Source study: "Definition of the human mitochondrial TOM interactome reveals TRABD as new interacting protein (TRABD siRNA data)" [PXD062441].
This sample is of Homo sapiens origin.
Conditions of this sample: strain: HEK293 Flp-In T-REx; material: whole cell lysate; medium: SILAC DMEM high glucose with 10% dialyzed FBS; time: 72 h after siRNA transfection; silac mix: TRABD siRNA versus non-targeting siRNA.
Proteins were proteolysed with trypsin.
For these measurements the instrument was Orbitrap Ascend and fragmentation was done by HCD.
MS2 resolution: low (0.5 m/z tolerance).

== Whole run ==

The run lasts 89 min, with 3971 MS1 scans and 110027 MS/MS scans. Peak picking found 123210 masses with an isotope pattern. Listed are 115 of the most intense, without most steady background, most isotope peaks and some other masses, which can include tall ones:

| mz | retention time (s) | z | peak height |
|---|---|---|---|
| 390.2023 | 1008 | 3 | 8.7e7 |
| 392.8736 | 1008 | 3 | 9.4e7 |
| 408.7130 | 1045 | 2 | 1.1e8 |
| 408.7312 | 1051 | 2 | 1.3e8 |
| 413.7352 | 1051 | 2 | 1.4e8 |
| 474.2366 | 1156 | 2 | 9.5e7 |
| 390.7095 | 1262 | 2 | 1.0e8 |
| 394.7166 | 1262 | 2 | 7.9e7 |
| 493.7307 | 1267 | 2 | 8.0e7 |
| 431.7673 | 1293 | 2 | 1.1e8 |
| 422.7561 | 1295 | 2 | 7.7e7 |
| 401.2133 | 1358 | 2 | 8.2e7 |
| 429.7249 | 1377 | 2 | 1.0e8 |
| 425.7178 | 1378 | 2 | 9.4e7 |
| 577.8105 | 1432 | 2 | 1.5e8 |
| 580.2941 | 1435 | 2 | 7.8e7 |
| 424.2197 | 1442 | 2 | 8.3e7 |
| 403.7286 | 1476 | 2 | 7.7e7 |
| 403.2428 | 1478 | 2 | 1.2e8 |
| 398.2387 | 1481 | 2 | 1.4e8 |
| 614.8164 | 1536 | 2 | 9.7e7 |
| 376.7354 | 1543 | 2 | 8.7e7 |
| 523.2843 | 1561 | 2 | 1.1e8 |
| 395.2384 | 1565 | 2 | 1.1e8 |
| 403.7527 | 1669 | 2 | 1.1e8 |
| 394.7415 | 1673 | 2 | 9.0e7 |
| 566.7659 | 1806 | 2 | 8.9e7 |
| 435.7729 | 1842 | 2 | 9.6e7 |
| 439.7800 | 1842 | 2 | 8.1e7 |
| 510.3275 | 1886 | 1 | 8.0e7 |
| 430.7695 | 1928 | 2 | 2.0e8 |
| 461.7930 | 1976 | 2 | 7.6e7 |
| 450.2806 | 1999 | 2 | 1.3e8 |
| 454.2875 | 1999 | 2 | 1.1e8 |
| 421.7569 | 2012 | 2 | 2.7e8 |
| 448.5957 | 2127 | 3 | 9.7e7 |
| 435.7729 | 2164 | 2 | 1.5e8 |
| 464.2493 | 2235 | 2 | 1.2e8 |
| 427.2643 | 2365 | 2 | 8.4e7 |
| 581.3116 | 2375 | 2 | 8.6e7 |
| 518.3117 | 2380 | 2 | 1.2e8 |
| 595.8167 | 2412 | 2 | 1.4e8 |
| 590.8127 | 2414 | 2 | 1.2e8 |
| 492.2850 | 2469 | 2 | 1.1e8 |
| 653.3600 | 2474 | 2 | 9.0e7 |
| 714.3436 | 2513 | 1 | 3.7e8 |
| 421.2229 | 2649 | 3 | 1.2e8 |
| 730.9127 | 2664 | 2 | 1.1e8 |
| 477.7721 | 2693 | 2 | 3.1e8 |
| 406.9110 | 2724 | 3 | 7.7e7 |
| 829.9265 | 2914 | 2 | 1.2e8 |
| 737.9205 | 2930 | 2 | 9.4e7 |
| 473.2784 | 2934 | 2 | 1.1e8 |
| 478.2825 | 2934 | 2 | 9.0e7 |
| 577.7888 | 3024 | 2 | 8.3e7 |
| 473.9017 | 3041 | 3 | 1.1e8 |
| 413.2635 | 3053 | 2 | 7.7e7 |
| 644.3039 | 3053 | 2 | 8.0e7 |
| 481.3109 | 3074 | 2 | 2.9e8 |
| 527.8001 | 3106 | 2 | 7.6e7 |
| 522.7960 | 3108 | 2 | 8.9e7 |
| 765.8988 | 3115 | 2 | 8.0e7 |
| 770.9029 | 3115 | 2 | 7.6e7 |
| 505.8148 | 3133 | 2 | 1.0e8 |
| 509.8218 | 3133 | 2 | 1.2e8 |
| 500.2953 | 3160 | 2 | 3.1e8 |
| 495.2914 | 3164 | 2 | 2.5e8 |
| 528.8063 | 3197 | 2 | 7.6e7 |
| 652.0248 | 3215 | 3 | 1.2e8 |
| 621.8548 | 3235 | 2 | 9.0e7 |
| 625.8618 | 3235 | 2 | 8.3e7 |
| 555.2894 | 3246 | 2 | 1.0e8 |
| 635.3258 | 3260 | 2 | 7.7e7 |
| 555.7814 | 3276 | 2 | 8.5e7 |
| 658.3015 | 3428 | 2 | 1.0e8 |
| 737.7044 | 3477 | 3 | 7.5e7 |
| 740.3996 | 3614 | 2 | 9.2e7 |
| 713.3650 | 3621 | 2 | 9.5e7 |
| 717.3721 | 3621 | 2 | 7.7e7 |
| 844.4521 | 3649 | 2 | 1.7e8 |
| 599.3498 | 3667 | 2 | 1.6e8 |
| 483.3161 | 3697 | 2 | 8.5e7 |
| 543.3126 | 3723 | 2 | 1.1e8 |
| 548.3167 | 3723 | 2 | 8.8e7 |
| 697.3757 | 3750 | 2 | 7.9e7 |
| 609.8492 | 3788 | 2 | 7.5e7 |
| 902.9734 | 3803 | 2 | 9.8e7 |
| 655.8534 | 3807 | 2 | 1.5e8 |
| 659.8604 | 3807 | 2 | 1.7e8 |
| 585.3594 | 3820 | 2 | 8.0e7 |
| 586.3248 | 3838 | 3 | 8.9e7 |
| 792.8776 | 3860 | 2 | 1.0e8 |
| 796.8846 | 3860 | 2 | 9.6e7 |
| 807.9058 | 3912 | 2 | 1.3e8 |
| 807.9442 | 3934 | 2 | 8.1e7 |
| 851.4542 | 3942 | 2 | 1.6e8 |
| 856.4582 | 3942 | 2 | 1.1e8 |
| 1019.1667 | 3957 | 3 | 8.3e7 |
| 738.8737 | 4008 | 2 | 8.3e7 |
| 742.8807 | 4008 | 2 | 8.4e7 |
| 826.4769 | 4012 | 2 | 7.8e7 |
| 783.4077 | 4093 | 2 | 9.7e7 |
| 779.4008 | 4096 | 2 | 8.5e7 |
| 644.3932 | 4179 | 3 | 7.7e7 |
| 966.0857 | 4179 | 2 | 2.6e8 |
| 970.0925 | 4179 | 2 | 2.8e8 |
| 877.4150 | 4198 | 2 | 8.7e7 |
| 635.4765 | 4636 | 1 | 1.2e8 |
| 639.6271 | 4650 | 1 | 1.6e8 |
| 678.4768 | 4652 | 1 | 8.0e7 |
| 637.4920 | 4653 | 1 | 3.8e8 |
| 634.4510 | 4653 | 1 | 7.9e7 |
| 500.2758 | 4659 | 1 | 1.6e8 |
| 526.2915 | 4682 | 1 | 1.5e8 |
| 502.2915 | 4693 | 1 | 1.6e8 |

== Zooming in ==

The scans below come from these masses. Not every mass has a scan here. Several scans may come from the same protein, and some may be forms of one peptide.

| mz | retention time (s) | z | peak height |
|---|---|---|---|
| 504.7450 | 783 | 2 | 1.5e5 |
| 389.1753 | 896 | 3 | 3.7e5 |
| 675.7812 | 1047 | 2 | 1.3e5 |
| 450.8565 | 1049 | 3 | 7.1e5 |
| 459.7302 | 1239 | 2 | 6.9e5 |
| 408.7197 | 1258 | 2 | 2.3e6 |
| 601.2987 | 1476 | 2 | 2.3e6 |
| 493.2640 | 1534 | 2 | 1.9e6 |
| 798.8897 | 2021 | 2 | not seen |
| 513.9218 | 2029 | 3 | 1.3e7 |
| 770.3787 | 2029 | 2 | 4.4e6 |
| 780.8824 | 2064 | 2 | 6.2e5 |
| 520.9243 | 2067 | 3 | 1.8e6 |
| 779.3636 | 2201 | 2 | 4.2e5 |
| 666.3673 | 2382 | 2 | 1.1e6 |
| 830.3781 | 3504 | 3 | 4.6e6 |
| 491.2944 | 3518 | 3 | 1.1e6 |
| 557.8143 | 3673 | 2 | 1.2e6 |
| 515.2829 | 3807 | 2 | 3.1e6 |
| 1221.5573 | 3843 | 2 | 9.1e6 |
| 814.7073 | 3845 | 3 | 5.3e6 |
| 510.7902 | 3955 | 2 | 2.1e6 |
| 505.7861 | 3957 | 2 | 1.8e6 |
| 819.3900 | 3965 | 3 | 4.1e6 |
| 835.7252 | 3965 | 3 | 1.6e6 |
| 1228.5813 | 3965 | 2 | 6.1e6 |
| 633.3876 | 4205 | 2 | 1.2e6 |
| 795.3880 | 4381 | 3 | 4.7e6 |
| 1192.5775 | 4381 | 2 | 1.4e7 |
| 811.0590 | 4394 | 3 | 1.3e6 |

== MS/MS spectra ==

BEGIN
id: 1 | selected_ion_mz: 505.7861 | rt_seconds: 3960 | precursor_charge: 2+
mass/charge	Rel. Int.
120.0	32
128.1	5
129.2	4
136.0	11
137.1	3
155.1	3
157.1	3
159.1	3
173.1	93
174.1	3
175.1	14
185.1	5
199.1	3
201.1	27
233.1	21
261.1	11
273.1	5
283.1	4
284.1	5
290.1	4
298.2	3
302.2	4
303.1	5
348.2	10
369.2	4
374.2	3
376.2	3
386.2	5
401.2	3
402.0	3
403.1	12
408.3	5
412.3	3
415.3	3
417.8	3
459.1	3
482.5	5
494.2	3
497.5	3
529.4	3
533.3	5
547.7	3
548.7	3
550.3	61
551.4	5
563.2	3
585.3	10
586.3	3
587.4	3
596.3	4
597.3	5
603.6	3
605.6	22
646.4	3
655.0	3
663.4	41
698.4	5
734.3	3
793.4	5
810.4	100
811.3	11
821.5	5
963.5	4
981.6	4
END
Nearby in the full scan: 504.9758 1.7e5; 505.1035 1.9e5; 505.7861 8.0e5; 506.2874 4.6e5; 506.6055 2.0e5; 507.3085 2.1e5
Putative peptide: SIFLFLDR (confidence 99%)
Protein: Cullin-4B (CUL4B, Q13620) (or a close relative)
Peak assignments:
  175.1 y1
  290.1 y2
  403.1 y3
  550.3 y4
  663.4 y5
  810.4 y6
  201.1 b2
  348.2 b3
  157.1 y1-H2O
  273.1 y2-NH3
  386.2 y3-NH3
  533.3 y4-NH3
  646.4 y5-NH3
  793.4 y6-NH3
  173.1 a2
  120.0 Imm-F
  551.4 y4 M+1
  811.3 y6 M+1

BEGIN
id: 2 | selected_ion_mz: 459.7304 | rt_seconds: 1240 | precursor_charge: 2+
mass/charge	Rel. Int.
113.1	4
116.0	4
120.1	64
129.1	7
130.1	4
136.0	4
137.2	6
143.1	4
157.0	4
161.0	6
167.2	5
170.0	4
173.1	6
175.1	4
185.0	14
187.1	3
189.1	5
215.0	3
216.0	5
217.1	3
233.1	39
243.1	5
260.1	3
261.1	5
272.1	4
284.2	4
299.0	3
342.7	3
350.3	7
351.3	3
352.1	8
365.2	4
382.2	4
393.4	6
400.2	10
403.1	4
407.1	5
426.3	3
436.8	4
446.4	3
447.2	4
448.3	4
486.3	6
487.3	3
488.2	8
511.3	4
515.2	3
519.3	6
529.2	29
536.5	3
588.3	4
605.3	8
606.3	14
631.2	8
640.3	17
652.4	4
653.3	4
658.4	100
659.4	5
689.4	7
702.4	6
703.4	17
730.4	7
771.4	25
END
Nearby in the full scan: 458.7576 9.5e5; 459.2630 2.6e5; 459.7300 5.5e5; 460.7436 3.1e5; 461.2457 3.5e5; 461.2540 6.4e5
Putative peptide: FLEETNR[Label:13C(6)15N(4)] (confidence 99%)
Protein: Cullin-4B (CUL4B, Q13620)
Peak assignments:
  185.0 y1
  400.2 y3
  529.2 y4
  658.4 y5
  771.4 y6
  261.1 b2
  519.3 b4
  382.2 y3-H2O
  511.3 y4-H2O
  640.3 y5-H2O
  243.1 b2-H2O
  233.1 a2
  659.4 y5 M+1

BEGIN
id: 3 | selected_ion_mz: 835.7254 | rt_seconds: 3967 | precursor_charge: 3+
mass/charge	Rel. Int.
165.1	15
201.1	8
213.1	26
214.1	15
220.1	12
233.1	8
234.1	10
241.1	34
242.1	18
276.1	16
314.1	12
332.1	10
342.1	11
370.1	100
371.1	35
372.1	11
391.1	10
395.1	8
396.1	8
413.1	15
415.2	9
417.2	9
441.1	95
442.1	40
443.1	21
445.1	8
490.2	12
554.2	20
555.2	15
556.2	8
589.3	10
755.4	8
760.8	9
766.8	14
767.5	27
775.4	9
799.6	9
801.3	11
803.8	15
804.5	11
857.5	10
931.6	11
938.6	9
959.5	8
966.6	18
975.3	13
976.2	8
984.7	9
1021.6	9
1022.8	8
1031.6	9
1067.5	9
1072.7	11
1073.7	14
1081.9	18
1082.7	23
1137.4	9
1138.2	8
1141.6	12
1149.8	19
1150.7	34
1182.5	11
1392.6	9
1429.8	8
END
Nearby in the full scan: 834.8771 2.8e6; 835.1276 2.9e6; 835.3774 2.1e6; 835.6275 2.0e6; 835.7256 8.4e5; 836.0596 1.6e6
Putative peptide: [Carbamidomethyl]-GFEVVYMTEPIDEYC[Carbamidomethyl]VQQLK (confidence 40%)
Protein: Heat shock protein HSP 90-beta (HSP90AB1, P08238) (or a close relative), if the peptide is right
Peak assignments:
  775.4 y6
  938.6 y7
  1067.5 y8
  1182.5 y9
  1392.6 y11
  391.1 b3
  490.2 b4
  589.3 b5
  370.1 y3-H2O
  234.1 a2
  371.1 y3-H2O M+1

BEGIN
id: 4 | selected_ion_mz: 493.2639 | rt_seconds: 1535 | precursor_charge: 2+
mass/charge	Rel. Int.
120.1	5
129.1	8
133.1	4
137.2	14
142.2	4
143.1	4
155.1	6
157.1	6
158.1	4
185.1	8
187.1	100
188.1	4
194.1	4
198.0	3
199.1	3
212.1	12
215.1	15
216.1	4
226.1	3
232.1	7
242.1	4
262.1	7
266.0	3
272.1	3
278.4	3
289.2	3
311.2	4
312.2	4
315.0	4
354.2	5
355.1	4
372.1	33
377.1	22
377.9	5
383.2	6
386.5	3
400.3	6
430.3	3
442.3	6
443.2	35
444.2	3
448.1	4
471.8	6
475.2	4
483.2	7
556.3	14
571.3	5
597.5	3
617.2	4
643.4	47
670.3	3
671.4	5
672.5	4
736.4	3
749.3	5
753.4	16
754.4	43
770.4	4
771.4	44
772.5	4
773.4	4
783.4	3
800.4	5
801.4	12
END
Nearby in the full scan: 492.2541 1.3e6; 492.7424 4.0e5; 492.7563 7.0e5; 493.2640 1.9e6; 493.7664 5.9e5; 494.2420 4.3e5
Putative peptide: TLQSLAC[Carbamidomethyl]GK[Label:13C(6)15N(2)] (confidence 99%)
Protein: Cullin-4B (CUL4B, Q13620) (or a close relative)
Peak assignments:
  155.1 y1
  212.1 y2
  372.1 y3
  443.2 y4
  556.3 y5
  643.4 y6
  771.4 y7
  215.1 b2
  430.3 b4
  137.2 y1-H2O
  194.1 y2-H2O
  354.2 y3-H2O
  753.4 y7-H2O
  754.4 y7-NH3
  377.1 y7-H2O^2+
  187.1 a2
  444.2 y4 M+1
  772.5 y7 M+1

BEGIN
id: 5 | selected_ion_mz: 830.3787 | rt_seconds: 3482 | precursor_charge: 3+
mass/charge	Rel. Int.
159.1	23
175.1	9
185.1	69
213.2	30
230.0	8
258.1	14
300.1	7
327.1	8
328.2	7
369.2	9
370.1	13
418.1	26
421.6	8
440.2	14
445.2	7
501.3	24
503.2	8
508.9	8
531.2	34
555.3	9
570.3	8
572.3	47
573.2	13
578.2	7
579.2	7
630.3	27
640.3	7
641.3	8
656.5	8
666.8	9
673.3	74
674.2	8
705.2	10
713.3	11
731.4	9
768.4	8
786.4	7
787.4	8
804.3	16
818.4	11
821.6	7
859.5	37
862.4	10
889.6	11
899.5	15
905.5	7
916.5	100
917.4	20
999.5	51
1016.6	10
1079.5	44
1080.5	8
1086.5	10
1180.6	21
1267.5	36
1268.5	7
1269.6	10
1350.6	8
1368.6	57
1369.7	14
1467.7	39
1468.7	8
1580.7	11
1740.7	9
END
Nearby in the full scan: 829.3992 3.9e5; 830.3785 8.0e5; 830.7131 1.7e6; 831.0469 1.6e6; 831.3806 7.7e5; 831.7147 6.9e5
Putative peptide: none found

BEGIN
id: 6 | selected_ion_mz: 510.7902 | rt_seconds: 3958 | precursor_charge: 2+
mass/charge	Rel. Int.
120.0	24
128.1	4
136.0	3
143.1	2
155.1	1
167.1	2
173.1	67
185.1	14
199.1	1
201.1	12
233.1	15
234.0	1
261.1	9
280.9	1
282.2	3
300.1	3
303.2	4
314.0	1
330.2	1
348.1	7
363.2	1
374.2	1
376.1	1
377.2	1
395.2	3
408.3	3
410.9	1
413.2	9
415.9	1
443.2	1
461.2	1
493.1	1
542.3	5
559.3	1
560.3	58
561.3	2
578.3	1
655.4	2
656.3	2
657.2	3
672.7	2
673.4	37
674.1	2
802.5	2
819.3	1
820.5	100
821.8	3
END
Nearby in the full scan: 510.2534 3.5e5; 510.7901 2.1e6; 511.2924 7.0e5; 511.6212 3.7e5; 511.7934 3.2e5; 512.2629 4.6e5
Against scan 1, the neutral mass is about 10.01 Da heavier. Recurring here: that scan's b2 and b3. Moved by the same mass: that scan's y1 to 185.1, y2 to 300.1, y3 to 413.2, y4 to 560.3, y5 to 673.4.
Putative peptide: SIFLFLDR[Label:13C(6)15N(4)] (confidence 99%)
Protein: Cullin-4B (CUL4B, Q13620) (or a close relative)
Peak assignments:
  185.1 y1
  300.1 y2
  413.2 y3
  560.3 y4
  673.4 y5
  820.5 y6
  201.1 b2
  348.1 b3
  282.2 y2-H2O
  395.2 y3-H2O
  542.3 y4-H2O
  802.5 y6-H2O
  173.1 a2
  120.0 Imm-F
  561.3 y4 M+1

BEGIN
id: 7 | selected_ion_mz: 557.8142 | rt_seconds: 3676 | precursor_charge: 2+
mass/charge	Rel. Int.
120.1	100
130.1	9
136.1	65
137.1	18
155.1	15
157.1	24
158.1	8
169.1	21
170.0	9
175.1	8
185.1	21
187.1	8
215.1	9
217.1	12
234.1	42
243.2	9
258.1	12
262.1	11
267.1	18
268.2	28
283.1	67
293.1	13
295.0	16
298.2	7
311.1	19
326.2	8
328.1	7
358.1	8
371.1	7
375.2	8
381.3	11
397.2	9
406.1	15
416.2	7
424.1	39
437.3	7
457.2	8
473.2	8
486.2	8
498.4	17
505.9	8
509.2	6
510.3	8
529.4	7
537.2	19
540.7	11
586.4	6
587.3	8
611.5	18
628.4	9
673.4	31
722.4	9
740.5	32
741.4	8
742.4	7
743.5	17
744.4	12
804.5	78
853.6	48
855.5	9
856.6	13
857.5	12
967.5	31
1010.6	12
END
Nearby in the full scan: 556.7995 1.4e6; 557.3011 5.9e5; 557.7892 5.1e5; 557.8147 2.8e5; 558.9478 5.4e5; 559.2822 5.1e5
Putative peptide: NFLELTELK[Label:13C(6)15N(2)] (confidence 99%)
Protein: V-type proton ATPase 116 kDa subunit a 1 (ATP6V0A1, Q93050)
Peak assignments:
  155.1 y1
  268.2 y2
  397.2 y3
  498.4 y4
  611.5 y5
  740.5 y6
  853.6 y7
  262.1 b2
  375.2 b3
  486.2 b4-H2O
  234.1 a2
  120.1 Imm-F
  741.4 y6 M+1

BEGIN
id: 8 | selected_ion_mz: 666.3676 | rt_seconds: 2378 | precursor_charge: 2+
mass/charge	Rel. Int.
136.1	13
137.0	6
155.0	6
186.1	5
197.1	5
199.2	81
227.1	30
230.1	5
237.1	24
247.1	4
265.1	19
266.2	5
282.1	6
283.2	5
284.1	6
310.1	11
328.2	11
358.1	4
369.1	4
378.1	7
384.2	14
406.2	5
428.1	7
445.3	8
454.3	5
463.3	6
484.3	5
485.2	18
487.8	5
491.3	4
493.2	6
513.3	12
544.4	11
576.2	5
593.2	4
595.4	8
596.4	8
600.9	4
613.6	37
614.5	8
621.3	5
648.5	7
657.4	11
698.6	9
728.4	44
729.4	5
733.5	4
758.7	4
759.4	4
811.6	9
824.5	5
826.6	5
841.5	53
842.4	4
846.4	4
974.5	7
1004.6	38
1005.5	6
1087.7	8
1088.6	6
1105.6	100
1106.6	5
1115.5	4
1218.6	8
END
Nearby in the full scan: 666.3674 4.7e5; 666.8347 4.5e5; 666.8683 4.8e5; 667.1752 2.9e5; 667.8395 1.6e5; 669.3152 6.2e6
Putative peptide: LITYLDQTTQK[Label:13C(6)15N(2)] (confidence 99%)
Protein: Cullin-4B (CUL4B, Q13620)
Peak assignments:
  155.0 y1
  384.2 y3
  485.2 y4
  613.6 y5
  728.4 y6
  841.5 y7
  1004.6 y8
  1105.6 y9
  1218.6 y10
  227.1 b2
  328.2 b3
  491.3 b4
  265.1 y2-H2O
  595.4 y5-H2O
  596.4 y5-NH3
  824.5 y7-NH3
  1087.7 y9-H2O
  544.4 y9-H2O^2+
  310.1 b3-H2O
  199.2 a2
  463.3 a4
  657.4 prec-H2O^2+
  136.1 Imm-Y
  614.5 y5 M+1
  729.4 y6 M+1
  842.4 y7 M+1
  1005.5 y8 M+1
  1106.6 y9 M+1

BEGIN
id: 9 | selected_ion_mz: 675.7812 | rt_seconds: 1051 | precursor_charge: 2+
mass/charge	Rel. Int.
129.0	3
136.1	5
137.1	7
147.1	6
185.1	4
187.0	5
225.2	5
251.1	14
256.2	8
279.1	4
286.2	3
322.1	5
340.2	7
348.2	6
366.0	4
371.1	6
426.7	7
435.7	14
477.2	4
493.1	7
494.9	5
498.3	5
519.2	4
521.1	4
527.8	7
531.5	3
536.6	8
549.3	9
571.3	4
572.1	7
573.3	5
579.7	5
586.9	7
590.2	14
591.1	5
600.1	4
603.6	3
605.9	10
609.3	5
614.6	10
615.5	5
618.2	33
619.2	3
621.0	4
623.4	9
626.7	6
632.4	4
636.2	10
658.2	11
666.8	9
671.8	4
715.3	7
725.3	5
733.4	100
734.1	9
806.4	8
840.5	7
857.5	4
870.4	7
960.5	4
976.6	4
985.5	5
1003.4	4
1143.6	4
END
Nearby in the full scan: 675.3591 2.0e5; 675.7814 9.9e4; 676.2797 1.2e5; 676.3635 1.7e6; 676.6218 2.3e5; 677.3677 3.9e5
Putative peptide: DYSDHPSGGSYR[Label:13C(6)15N(4)] (confidence 99%)
Protein: RNA-binding motif protein, X chromosome (RBMX, P38159) (or a close relative)
Peak assignments:
  185.1 y1
  549.3 y5
  636.2 y6
  733.4 y7
  870.4 y8
  435.7 y8^2+
  279.1 b2
  618.2 b5
  1003.4 b10
  600.1 b5-H2O
  251.1 a2
  590.2 a5
  666.8 prec-H2O^2+
  136.1 Imm-Y
  619.2 b5 M+1

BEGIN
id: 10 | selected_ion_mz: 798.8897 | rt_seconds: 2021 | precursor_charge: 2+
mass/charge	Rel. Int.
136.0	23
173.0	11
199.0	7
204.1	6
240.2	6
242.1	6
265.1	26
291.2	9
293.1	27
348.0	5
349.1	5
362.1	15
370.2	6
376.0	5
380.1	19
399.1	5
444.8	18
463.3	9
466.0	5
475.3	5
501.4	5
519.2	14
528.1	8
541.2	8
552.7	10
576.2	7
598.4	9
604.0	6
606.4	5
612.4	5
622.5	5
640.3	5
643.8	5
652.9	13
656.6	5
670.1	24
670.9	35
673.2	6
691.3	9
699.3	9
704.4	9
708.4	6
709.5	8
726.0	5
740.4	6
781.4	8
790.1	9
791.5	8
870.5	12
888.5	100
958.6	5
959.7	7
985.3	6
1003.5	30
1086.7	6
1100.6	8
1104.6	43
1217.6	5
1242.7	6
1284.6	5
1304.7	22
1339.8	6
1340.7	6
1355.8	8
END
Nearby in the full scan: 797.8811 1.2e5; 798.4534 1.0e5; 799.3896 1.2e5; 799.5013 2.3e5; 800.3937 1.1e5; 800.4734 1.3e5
Putative peptide: YESLTDPSK[Carbamidomethyl]LDSGK (confidence 50%); YESLTDPSKLD[Carbamidomethyl]SGK (confidence 25%)
The peaks do not settle the modification site.
Protein: Heat shock protein HSP 90-beta (HSP90AB1, P08238) (or a close relative), if the peptide is right
Peak assignments, assuming the first:
  204.1 y2
  291.2 y3
  519.2 y5
  704.4 y6
  791.5 y7
  888.5 y8
  444.8 y8^2+
  1003.5 y9
  1104.6 y10
  552.7 y10^2+
  1217.6 y11
  1304.7 y12
  652.9 y12^2+
  293.1 b2
  380.1 b3
  709.5 b6
  501.4 y5-H2O
  870.5 y8-H2O
  1086.7 y10-H2O
  362.1 b3-H2O
  475.3 b4-H2O
  576.2 b5-H2O
  691.3 b6-H2O
  265.1 a2
  790.1 prec-H2O^2+

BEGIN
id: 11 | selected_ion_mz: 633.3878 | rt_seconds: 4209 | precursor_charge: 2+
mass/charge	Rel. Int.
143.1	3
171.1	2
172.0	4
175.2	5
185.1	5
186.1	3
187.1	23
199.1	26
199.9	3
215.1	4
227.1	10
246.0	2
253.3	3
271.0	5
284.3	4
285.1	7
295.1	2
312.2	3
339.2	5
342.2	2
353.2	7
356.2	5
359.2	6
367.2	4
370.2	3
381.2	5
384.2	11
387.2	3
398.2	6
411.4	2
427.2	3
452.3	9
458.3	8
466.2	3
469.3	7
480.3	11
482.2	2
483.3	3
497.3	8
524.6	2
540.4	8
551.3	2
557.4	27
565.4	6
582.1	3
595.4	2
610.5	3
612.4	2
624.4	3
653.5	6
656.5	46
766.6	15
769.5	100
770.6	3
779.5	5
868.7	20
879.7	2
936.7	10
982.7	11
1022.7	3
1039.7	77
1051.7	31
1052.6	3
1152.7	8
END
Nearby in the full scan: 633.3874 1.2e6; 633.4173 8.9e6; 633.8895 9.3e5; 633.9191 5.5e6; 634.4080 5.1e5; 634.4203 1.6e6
Putative peptide: TIDGILLLIER[Label:13C(6)15N(4)] (confidence 99%)
Protein: Cullin-4B (CUL4B, Q13620) (or a close relative)
Peak assignments:
  185.1 y1
  427.2 y3
  540.4 y4
  653.5 y5
  766.6 y6
  384.2 y6^2+
  879.7 y7
  936.7 y8
  1051.7 y9
  215.1 b2
  387.2 b4
  312.2 b3-H2O
  482.2 b5-H2O
  595.4 b6-H2O
  187.1 a2
  359.2 a4
  624.4 prec-H2O^2+
  1052.6 y9 M+1

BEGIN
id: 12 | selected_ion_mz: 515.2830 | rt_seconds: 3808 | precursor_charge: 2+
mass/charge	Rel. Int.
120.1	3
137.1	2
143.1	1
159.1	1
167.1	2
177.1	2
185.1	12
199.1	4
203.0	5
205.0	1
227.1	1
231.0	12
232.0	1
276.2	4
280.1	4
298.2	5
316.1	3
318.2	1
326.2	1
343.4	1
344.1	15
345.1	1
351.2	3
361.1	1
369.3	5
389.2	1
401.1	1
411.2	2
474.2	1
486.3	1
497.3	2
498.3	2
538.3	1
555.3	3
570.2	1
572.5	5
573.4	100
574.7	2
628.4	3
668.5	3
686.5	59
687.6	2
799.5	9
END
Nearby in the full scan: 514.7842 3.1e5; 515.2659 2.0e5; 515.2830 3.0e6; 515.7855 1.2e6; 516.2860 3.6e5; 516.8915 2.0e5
Putative peptide: DDLLGFALR[Label:13C(6)15N(4)] (confidence 99%)
Protein: Phosphoserine aminotransferase (PSAT1, Q9Y617)
Peak assignments:
  185.1 y1
  298.2 y2
  369.3 y3
  573.4 y5
  686.5 y6
  799.5 y7
  231.0 b2
  344.1 b3
  167.1 y1-H2O
  351.2 y3-H2O
  555.3 y5-H2O
  668.5 y6-H2O
  203.0 a2
  316.1 a3
  120.1 Imm-F
  687.6 y6 M+1

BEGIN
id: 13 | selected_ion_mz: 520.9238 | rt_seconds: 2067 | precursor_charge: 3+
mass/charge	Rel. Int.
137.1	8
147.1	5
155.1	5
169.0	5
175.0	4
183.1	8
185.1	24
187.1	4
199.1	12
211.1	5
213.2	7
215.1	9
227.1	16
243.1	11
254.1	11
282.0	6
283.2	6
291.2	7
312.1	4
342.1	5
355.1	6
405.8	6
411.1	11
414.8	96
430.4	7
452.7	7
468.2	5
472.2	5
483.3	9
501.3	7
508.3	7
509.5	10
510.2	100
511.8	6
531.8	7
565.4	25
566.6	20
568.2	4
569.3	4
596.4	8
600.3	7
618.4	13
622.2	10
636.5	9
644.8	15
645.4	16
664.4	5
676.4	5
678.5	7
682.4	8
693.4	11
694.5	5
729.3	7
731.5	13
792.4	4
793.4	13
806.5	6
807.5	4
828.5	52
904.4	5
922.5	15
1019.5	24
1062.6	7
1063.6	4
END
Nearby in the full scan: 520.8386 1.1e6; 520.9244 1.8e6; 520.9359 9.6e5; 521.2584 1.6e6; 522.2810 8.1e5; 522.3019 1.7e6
Putative peptide: EGLELPEDEEEK[Label:13C(6)15N(2)]K[Label:13C(6)15N(2)] (confidence 99%)
Protein: Heat shock protein HSP 90-beta (HSP90AB1, P08238) (or a close relative)
Peak assignments:
  155.1 y1
  291.2 y2
  678.5 y5
  793.4 y6
  922.5 y7
  1019.5 y8
  510.2 y8^2+
  566.6 y9^2+
  187.1 b2
  215.1 b4^2+
  137.1 y1-H2O
  169.0 b2-H2O
  411.1 b4-H2O

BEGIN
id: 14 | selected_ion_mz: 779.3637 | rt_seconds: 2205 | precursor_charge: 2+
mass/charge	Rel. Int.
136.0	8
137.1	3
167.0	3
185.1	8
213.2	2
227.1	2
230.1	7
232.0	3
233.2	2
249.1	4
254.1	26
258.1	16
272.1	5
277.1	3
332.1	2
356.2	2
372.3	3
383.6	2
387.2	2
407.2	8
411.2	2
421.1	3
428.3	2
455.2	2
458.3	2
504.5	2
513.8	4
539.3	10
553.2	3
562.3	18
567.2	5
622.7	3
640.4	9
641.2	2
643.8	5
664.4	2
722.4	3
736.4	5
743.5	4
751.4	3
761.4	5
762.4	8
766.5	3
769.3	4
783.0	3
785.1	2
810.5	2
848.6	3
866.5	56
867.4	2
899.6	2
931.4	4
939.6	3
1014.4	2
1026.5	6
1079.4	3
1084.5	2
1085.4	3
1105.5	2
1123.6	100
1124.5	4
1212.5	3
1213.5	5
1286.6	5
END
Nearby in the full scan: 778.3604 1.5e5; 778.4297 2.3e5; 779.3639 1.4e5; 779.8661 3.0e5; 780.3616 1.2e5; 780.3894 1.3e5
Putative peptide: ASLYPC[Carbamidomethyl]PETPQER[Label:13C(6)15N(4)] (confidence 99%)
Protein: V-type proton ATPase 116 kDa subunit a 1 (ATP6V0A1, Q93050)
Peak assignments:
  185.1 y1
  539.3 y4
  640.4 y5
  769.3 y6
  866.5 y7
  1026.5 y8
  513.8 y8^2+
  1123.6 y9
  562.3 y9^2+
  1286.6 y10
  643.8 y10^2+
  272.1 b3
  751.4 y6-H2O
  1105.5 y9-H2O
  254.1 b3-H2O
  407.2 a4
  664.4 a6
  761.4 a7
  136.0 Imm-Y
  641.2 y5 M+1
  867.4 y7 M+1
  1124.5 y9 M+1

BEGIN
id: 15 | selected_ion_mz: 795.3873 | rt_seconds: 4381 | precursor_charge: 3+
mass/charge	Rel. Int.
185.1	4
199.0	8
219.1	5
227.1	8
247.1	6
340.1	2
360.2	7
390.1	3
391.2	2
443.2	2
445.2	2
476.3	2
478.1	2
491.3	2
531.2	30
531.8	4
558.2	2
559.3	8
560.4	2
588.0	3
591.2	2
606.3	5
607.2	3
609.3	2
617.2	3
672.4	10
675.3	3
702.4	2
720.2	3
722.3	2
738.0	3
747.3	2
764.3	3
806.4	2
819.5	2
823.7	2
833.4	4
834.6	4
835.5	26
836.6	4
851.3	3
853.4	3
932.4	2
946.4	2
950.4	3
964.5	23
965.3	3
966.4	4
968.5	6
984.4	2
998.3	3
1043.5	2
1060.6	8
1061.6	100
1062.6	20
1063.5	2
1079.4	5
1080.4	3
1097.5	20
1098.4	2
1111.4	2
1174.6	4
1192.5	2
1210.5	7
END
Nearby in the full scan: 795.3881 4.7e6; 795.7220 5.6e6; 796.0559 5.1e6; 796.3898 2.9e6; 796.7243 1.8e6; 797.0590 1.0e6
Putative peptide: VFIMDSC[Carbamidomethyl]DELIPEYLNFIR[Label:13C(6)15N(4)] (confidence 99%)
Protein: Heat shock protein HSP 90-beta (HSP90AB1, P08238)
Peak assignments:
  185.1 y1
  445.2 y3
  559.3 y4
  672.4 y5
  835.5 y6
  964.5 y7
  1061.6 y8
  531.2 y8^2+
  1174.6 y9
  588.0 y9^2+
  247.1 b2
  360.2 b3
  491.3 b4
  606.3 b5
  853.4 b7
  968.5 b8
  1097.5 b9
  1210.5 b10
  675.3 b6-H2O
  950.4 b8-H2O
  1079.4 b9-H2O
  1192.5 b10-H2O
  219.1 a2
  560.4 y4 M+1
  836.6 y6 M+1
  1062.6 y8 M+1
  1080.4 b9-H2O M+1
  1098.4 b9 M+1

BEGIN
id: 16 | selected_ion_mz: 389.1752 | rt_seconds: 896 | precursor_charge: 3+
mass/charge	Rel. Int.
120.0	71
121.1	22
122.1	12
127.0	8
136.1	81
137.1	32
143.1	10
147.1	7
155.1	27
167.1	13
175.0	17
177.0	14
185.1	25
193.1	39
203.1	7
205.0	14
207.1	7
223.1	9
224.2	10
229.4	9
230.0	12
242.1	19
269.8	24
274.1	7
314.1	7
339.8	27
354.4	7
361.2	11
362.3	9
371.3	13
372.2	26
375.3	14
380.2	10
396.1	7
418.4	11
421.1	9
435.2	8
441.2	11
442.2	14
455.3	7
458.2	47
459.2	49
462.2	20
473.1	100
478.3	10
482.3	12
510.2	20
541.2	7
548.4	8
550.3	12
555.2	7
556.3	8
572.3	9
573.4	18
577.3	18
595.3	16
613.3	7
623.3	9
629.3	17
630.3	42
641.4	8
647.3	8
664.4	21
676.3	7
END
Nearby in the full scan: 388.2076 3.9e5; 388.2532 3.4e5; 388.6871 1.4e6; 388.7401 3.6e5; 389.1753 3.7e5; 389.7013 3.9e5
Putative peptide: GYSDR[Label:13C(6)15N(4)]DGYGR[Label:13C(6)15N(4)] (confidence 99%)
Protein: RNA-binding motif protein, X chromosome (RBMX, P38159)
Peak assignments:
  185.1 y1
  242.1 y2
  462.2 y4
  577.3 y5
  473.1 y8^2+
  167.1 y1-H2O
  224.2 y2-H2O
  193.1 a2
  372.2 y6^2+ or b7-H2O^2+
  136.1 Imm-Y

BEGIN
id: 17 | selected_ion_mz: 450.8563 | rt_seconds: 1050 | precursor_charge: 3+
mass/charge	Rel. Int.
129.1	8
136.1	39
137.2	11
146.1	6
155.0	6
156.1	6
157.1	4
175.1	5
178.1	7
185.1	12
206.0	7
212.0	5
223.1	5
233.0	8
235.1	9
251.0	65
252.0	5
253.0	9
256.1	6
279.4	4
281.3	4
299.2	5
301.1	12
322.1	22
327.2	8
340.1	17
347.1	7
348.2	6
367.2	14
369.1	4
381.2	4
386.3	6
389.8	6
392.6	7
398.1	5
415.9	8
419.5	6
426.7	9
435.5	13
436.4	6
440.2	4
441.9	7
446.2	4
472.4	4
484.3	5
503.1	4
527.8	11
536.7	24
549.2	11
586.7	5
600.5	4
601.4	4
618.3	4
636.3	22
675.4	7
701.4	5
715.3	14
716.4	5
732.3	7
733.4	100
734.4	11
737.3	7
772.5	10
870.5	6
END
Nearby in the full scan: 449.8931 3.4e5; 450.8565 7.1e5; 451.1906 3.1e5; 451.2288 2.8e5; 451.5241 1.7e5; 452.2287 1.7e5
Same neutral mass as scan 9, in a different charge state and at about the same time. The peaks in common include that scan's y1, y5, y6, y7 and y8.
Putative peptide: DYSDHPSGGSYR[Label:13C(6)15N(4)] (confidence 99%)
Protein: RNA-binding motif protein, X chromosome (RBMX, P38159) (or a close relative)
Peak assignments:
  185.1 y1
  549.2 y5
  636.3 y6
  733.4 y7
  367.2 y7^2+
  870.5 y8
  536.7 y10^2+
  715.3 b6
  426.7 y8-H2O^2+
  527.8 y10-H2O^2+
  251.0 a2
  136.1 Imm-Y
  734.4 y7 M+1

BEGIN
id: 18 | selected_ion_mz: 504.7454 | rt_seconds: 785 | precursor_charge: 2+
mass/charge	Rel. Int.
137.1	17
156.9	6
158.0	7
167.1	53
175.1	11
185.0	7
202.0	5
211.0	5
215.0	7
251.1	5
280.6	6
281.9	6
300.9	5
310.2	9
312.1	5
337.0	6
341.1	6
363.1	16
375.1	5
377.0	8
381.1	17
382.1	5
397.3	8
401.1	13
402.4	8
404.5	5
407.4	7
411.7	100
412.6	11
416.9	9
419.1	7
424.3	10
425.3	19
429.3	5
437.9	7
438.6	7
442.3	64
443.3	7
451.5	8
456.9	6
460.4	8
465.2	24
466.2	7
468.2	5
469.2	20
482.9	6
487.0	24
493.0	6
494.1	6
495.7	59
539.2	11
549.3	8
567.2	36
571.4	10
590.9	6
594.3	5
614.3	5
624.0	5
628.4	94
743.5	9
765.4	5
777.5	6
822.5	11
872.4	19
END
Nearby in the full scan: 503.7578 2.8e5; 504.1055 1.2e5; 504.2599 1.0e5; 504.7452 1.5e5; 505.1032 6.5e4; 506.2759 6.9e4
Putative peptide: ADH[Carbamidomethyl]GEPIGR (confidence 75%)
Protein: Heat shock protein HSP 90-beta (HSP90AB1, P08238) (or a close relative), if the peptide is right
Peak assignments:
  175.1 y1
  442.3 y4
  571.4 y5
  628.4 y6
  822.5 y7
  411.7 y7^2+
  469.2 y8^2+
  381.1 b3
  567.2 b5
  777.5 b7
  158.0 y1-NH3
  215.0 y2-NH3
  425.3 y4-NH3
  460.4 y8-H2O^2+
  363.1 b3-H2O
  549.3 b5-H2O
  539.2 a5
  495.7 prec-H2O^2+
  382.1 b3 M+1
  443.3 y4 M+1

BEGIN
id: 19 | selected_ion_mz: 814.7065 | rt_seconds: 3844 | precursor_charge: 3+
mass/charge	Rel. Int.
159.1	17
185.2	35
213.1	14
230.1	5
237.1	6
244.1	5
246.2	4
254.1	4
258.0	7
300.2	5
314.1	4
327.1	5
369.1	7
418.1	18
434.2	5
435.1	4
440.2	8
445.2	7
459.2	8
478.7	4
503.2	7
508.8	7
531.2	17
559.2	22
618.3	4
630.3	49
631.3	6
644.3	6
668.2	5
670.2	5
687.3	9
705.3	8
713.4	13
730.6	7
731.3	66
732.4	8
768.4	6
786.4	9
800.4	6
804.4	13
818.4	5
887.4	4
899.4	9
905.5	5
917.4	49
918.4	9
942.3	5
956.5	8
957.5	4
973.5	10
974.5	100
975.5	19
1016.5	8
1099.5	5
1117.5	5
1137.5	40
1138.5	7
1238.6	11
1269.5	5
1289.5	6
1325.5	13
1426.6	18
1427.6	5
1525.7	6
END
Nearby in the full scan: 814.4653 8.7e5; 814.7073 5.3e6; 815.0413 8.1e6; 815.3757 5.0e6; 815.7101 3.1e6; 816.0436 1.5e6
Putative peptide: LVSSPC[Carbamidomethyl]C[Carbamidomethyl]IVTSTYGWTANMER[Label:13C(6)15N(4)] (confidence 99%)
Protein: Heat shock protein HSP 90-beta (HSP90AB1, P08238)
Peak assignments:
  185.2 y1
  314.1 y2
  445.2 y3
  559.2 y4
  630.3 y5
  731.3 y6
  974.5 y8
  1137.5 y9
  1238.6 y10
  1325.5 y11
  1426.6 y12
  213.1 b2
  300.2 b3
  644.3 b6
  804.4 b7
  1016.5 b9
  1117.5 b10
  713.4 y6-H2O
  956.5 y8-H2O
  369.1 b4-H2O
  786.4 b7-H2O
  1099.5 b10-H2O
  705.3 y12-NH3^2+ or y12-H2O^2+
  899.4 b8-H2O or y7-H2O
  917.4 y7 or b8
  159.1 Imm-W
  631.3 y5 M+1
  732.4 y6 M+1
  975.5 y8 M+1
  1138.5 y9 M+1
  1427.6 y12 M+1

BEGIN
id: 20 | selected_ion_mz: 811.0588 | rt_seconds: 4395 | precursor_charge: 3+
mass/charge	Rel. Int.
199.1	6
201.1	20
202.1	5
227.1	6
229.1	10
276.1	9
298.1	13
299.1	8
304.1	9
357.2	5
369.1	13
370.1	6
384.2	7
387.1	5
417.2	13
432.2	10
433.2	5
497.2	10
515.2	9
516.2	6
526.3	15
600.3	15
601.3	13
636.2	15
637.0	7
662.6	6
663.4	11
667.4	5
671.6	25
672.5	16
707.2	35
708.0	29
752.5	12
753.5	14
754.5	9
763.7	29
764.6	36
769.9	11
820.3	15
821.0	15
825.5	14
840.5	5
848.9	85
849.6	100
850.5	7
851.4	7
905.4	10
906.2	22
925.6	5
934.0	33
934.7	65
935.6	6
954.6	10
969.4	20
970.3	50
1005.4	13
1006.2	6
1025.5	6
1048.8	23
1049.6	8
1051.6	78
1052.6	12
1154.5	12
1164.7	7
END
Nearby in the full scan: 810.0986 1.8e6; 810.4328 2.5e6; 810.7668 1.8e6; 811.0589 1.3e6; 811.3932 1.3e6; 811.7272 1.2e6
Putative peptide: [Carbamidomethyl]-VFIMDSC[Carbamidomethyl]DELIPEYLNFIR (confidence 70%)
Protein: Heat shock protein HSP 90-beta (HSP90AB1, P08238), if the peptide is right
Peak assignments:
  662.6 y5
  825.5 y6
  954.6 y7
  1051.6 y8
  526.3 y8^2+
  1164.7 y9
  304.1 b2
  417.2 b3
  663.4 b5
  1025.5 b8
  1154.5 b9
  752.5 y12-H2O^2+
  276.1 a2
  1052.6 y8 M+1

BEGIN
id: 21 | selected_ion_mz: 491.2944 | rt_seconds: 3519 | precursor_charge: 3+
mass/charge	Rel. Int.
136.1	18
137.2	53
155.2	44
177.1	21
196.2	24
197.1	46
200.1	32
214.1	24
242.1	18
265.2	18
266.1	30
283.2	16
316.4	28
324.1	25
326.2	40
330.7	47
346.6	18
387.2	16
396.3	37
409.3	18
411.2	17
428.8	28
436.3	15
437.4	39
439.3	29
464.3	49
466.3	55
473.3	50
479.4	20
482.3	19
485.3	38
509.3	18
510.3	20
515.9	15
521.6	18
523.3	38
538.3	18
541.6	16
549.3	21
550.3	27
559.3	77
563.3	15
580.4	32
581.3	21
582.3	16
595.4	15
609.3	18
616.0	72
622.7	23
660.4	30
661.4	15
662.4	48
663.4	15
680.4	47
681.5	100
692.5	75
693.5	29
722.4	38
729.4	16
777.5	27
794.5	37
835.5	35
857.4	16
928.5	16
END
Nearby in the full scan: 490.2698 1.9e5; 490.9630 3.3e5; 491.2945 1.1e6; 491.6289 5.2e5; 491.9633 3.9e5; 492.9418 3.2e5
Putative peptide: QLLGEHLTAILQK[Label:13C(6)15N(2)] (confidence 99%)
Protein: Cullin-4B (CUL4B, Q13620) (or a close relative)
Peak assignments:
  155.2 y1
  283.2 y2
  396.3 y3
  509.3 y4
  580.4 y5
  681.5 y6
  794.5 y7
  466.3 y8^2+
  559.3 y10^2+
  616.0 y11^2+
  411.2 y11^3+
  242.1 b2
  482.3 b9^2+
  595.4 b11^2+
  137.2 y1-H2O
  265.2 y2-H2O
  777.5 y7-NH3
  523.3 b5-H2O
  660.4 b6-H2O
  387.2 b7-H2O^2+
  214.1 a2
  485.3 prec-H2O^3+
  661.4 b6-H2O M+1

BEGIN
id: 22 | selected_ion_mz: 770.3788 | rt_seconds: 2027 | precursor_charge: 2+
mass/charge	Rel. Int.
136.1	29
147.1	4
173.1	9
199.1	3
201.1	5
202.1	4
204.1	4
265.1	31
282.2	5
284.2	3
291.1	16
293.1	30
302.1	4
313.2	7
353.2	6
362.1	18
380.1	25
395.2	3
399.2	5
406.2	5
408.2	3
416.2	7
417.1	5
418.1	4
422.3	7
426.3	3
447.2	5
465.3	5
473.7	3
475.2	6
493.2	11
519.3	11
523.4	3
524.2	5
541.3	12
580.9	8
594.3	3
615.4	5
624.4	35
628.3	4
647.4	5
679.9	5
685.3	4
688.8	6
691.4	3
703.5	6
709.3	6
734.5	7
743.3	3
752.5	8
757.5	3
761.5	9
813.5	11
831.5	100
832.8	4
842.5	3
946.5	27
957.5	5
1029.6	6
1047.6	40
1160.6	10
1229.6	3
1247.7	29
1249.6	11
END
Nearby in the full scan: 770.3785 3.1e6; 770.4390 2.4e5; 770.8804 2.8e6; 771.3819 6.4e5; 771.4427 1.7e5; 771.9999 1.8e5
Putative peptide: YESLTDPSKLDSGK (confidence 99%)
Protein: Heat shock protein HSP 90-beta (HSP90AB1, P08238) (or a close relative)
Peak assignments:
  147.1 y1
  204.1 y2
  291.1 y3
  406.2 y4
  519.3 y5
  647.4 y6
  734.5 y7
  831.5 y8
  416.2 y8^2+
  946.5 y9
  1047.6 y10
  1160.6 y11
  580.9 y11^2+
  1247.7 y12
  624.4 y12^2+
  293.1 b2
  380.1 b3
  493.2 b4
  594.3 b5
  709.3 b6
  1249.6 b11
  813.5 y8-H2O
  1029.6 y10-H2O
  1229.6 y12-H2O
  362.1 b3-H2O
  475.2 b4-H2O
  691.4 b6-H2O
  265.1 a2
  465.3 a4
  761.5 prec-H2O^2+

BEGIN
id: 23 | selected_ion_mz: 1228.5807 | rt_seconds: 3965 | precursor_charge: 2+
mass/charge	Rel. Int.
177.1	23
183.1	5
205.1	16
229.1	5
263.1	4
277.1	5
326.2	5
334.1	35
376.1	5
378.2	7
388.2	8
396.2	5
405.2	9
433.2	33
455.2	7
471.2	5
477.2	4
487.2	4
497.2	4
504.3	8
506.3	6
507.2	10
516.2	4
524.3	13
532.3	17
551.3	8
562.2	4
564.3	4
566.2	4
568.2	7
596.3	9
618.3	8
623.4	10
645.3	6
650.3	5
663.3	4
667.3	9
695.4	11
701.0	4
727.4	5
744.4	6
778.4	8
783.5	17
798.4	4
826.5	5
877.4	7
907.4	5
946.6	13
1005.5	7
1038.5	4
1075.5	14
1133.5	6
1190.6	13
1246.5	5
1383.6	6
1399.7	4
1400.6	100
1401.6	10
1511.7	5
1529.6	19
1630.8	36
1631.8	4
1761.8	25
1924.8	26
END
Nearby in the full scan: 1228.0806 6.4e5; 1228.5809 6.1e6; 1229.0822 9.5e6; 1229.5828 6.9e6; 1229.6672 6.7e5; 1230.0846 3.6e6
Putative peptide: GFEVVYMTEPIDEYC[Carbamidomethyl]VQQLK[Label:13C(6)15N(2)] (confidence 99%)
Protein: Heat shock protein HSP 90-beta (HSP90AB1, P08238) (or a close relative)
Peak assignments:
  396.2 y3
  524.3 y4
  623.4 y5
  783.5 y6
  946.6 y7
  1075.5 y8
  1190.6 y9
  1400.6 y11
  701.0 y11^2+
  1529.6 y12
  1630.8 y13
  1761.8 y14
  1924.8 y15
  205.1 b2
  334.1 b3
  433.2 b4
  532.3 b5
  695.4 b6
  826.5 b7
  378.2 y3-H2O
  506.3 y4-H2O
  507.2 y4-NH3
  1383.6 y11-NH3
  1511.7 y12-H2O
  1038.5 b9-H2O
  177.1 a2
  405.2 a4
  504.3 a5
  667.3 a6
  798.4 a7
  1401.6 y11 M+1
  1631.8 y13 M+1

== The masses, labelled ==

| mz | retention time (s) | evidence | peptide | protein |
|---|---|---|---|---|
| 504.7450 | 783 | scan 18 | ADH[Carbamidomethyl]GEPIGR (uncertain) | HSP90AB1 (or a close relative), if the peptide is right |
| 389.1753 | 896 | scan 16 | GYSDR[Label:13C(6)15N(4)]DGYGR[Label:13C(6)15N(4)] | RBMX |
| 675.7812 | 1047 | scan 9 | DYSDHPSGGSYR[Label:13C(6)15N(4)] | RBMX (or a close relative) |
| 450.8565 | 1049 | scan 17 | DYSDHPSGGSYR[Label:13C(6)15N(4)] | RBMX (or a close relative) |
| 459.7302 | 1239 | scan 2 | FLEETNR[Label:13C(6)15N(4)] | CUL4B |
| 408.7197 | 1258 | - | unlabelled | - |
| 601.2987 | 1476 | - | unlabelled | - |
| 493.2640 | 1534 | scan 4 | TLQSLAC[Carbamidomethyl]GK[Label:13C(6)15N(2)] | CUL4B (or a close relative) |
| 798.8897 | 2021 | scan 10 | YESLTDPSK[Carbamidomethyl]LDSGK (only a guess) | HSP90AB1 (or a close relative), if the peptide is right |
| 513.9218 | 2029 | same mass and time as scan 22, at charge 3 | YESLTDPSKLDSGK | HSP90AB1 (or a close relative) |
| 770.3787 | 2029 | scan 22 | YESLTDPSKLDSGK | HSP90AB1 (or a close relative) |
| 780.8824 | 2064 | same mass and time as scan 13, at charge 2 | EGLELPEDEEEK[Label:13C(6)15N(2)]K[Label:13C(6)15N(2)] | HSP90AB1 (or a close relative) |
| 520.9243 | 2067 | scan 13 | EGLELPEDEEEK[Label:13C(6)15N(2)]K[Label:13C(6)15N(2)] | HSP90AB1 (or a close relative) |
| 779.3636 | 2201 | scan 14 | ASLYPC[Carbamidomethyl]PETPQER[Label:13C(6)15N(4)] | ATP6V0A1 |
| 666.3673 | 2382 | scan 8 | LITYLDQTTQK[Label:13C(6)15N(2)] | CUL4B |
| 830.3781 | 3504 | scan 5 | unlabelled | - |
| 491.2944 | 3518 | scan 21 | QLLGEHLTAILQK[Label:13C(6)15N(2)] | CUL4B (or a close relative) |
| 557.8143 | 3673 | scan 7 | NFLELTELK[Label:13C(6)15N(2)] | ATP6V0A1 |
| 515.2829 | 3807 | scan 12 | DDLLGFALR[Label:13C(6)15N(4)] | PSAT1 |
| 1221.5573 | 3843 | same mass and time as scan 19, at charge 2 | LVSSPC[Carbamidomethyl]C[Carbamidomethyl]IVTSTYGWTANMER[Label:13C(6)15N(4)] | HSP90AB1 |
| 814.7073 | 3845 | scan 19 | LVSSPC[Carbamidomethyl]C[Carbamidomethyl]IVTSTYGWTANMER[Label:13C(6)15N(4)] | HSP90AB1 |
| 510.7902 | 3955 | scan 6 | SIFLFLDR[Label:13C(6)15N(4)] | CUL4B (or a close relative) |
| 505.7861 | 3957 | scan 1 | SIFLFLDR | CUL4B (or a close relative) |
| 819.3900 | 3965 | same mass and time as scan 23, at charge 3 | GFEVVYMTEPIDEYC[Carbamidomethyl]VQQLK[Label:13C(6)15N(2)] | HSP90AB1 (or a close relative) |
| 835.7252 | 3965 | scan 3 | [Carbamidomethyl]-GFEVVYMTEPIDEYC[Carbamidomethyl]VQQLK (only a guess) | HSP90AB1 (or a close relative), if the peptide is right |
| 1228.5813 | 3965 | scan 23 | GFEVVYMTEPIDEYC[Carbamidomethyl]VQQLK[Label:13C(6)15N(2)] | HSP90AB1 (or a close relative) |
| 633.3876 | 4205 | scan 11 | TIDGILLLIER[Label:13C(6)15N(4)] | CUL4B (or a close relative) |
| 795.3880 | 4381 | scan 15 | VFIMDSC[Carbamidomethyl]DELIPEYLNFIR[Label:13C(6)15N(4)] | HSP90AB1 |
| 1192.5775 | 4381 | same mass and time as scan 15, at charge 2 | VFIMDSC[Carbamidomethyl]DELIPEYLNFIR[Label:13C(6)15N(4)] | HSP90AB1 |
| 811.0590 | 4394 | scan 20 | [Carbamidomethyl]-VFIMDSC[Carbamidomethyl]DELIPEYLNFIR (uncertain) | HSP90AB1, if the peptide is right |

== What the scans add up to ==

- Scans 1, 2, 4, 6, 8, 11 and 21: 6 peptides of Cullin-4B (CUL4B, Q13620). These scans cover residues 305-312, 346-356, 389-395, 428-438, 447-459 and 781-789 of its 913 residues. 4 of the peptides could also come from a close relative.
- Scans 7 and 14: 2 peptides of V-type proton ATPase 116 kDa subunit a 1 (ATP6V0A1, Q93050). These scans cover residues 121-129 and 242-254 of its 837 residues.
- Scans 9, 16 and 17: 2 peptides of RNA-binding motif protein, X chromosome (RBMX, P38159). These scans cover residues 259-268 and 271-282 of its 391 residues. 1 of the peptides could also come from a close relative.
- Scans 13, 15, 19, 22 and 23: 5 peptides of Heat shock protein HSP 90-beta (HSP90AB1, P08238). These scans cover residues 56-69, 360-378, 507-526, 539-551 and 584-604 of its 724 residues. 3 of the peptides could also come from a close relative. Scans 3, 10, 18 and 20 may belong here too.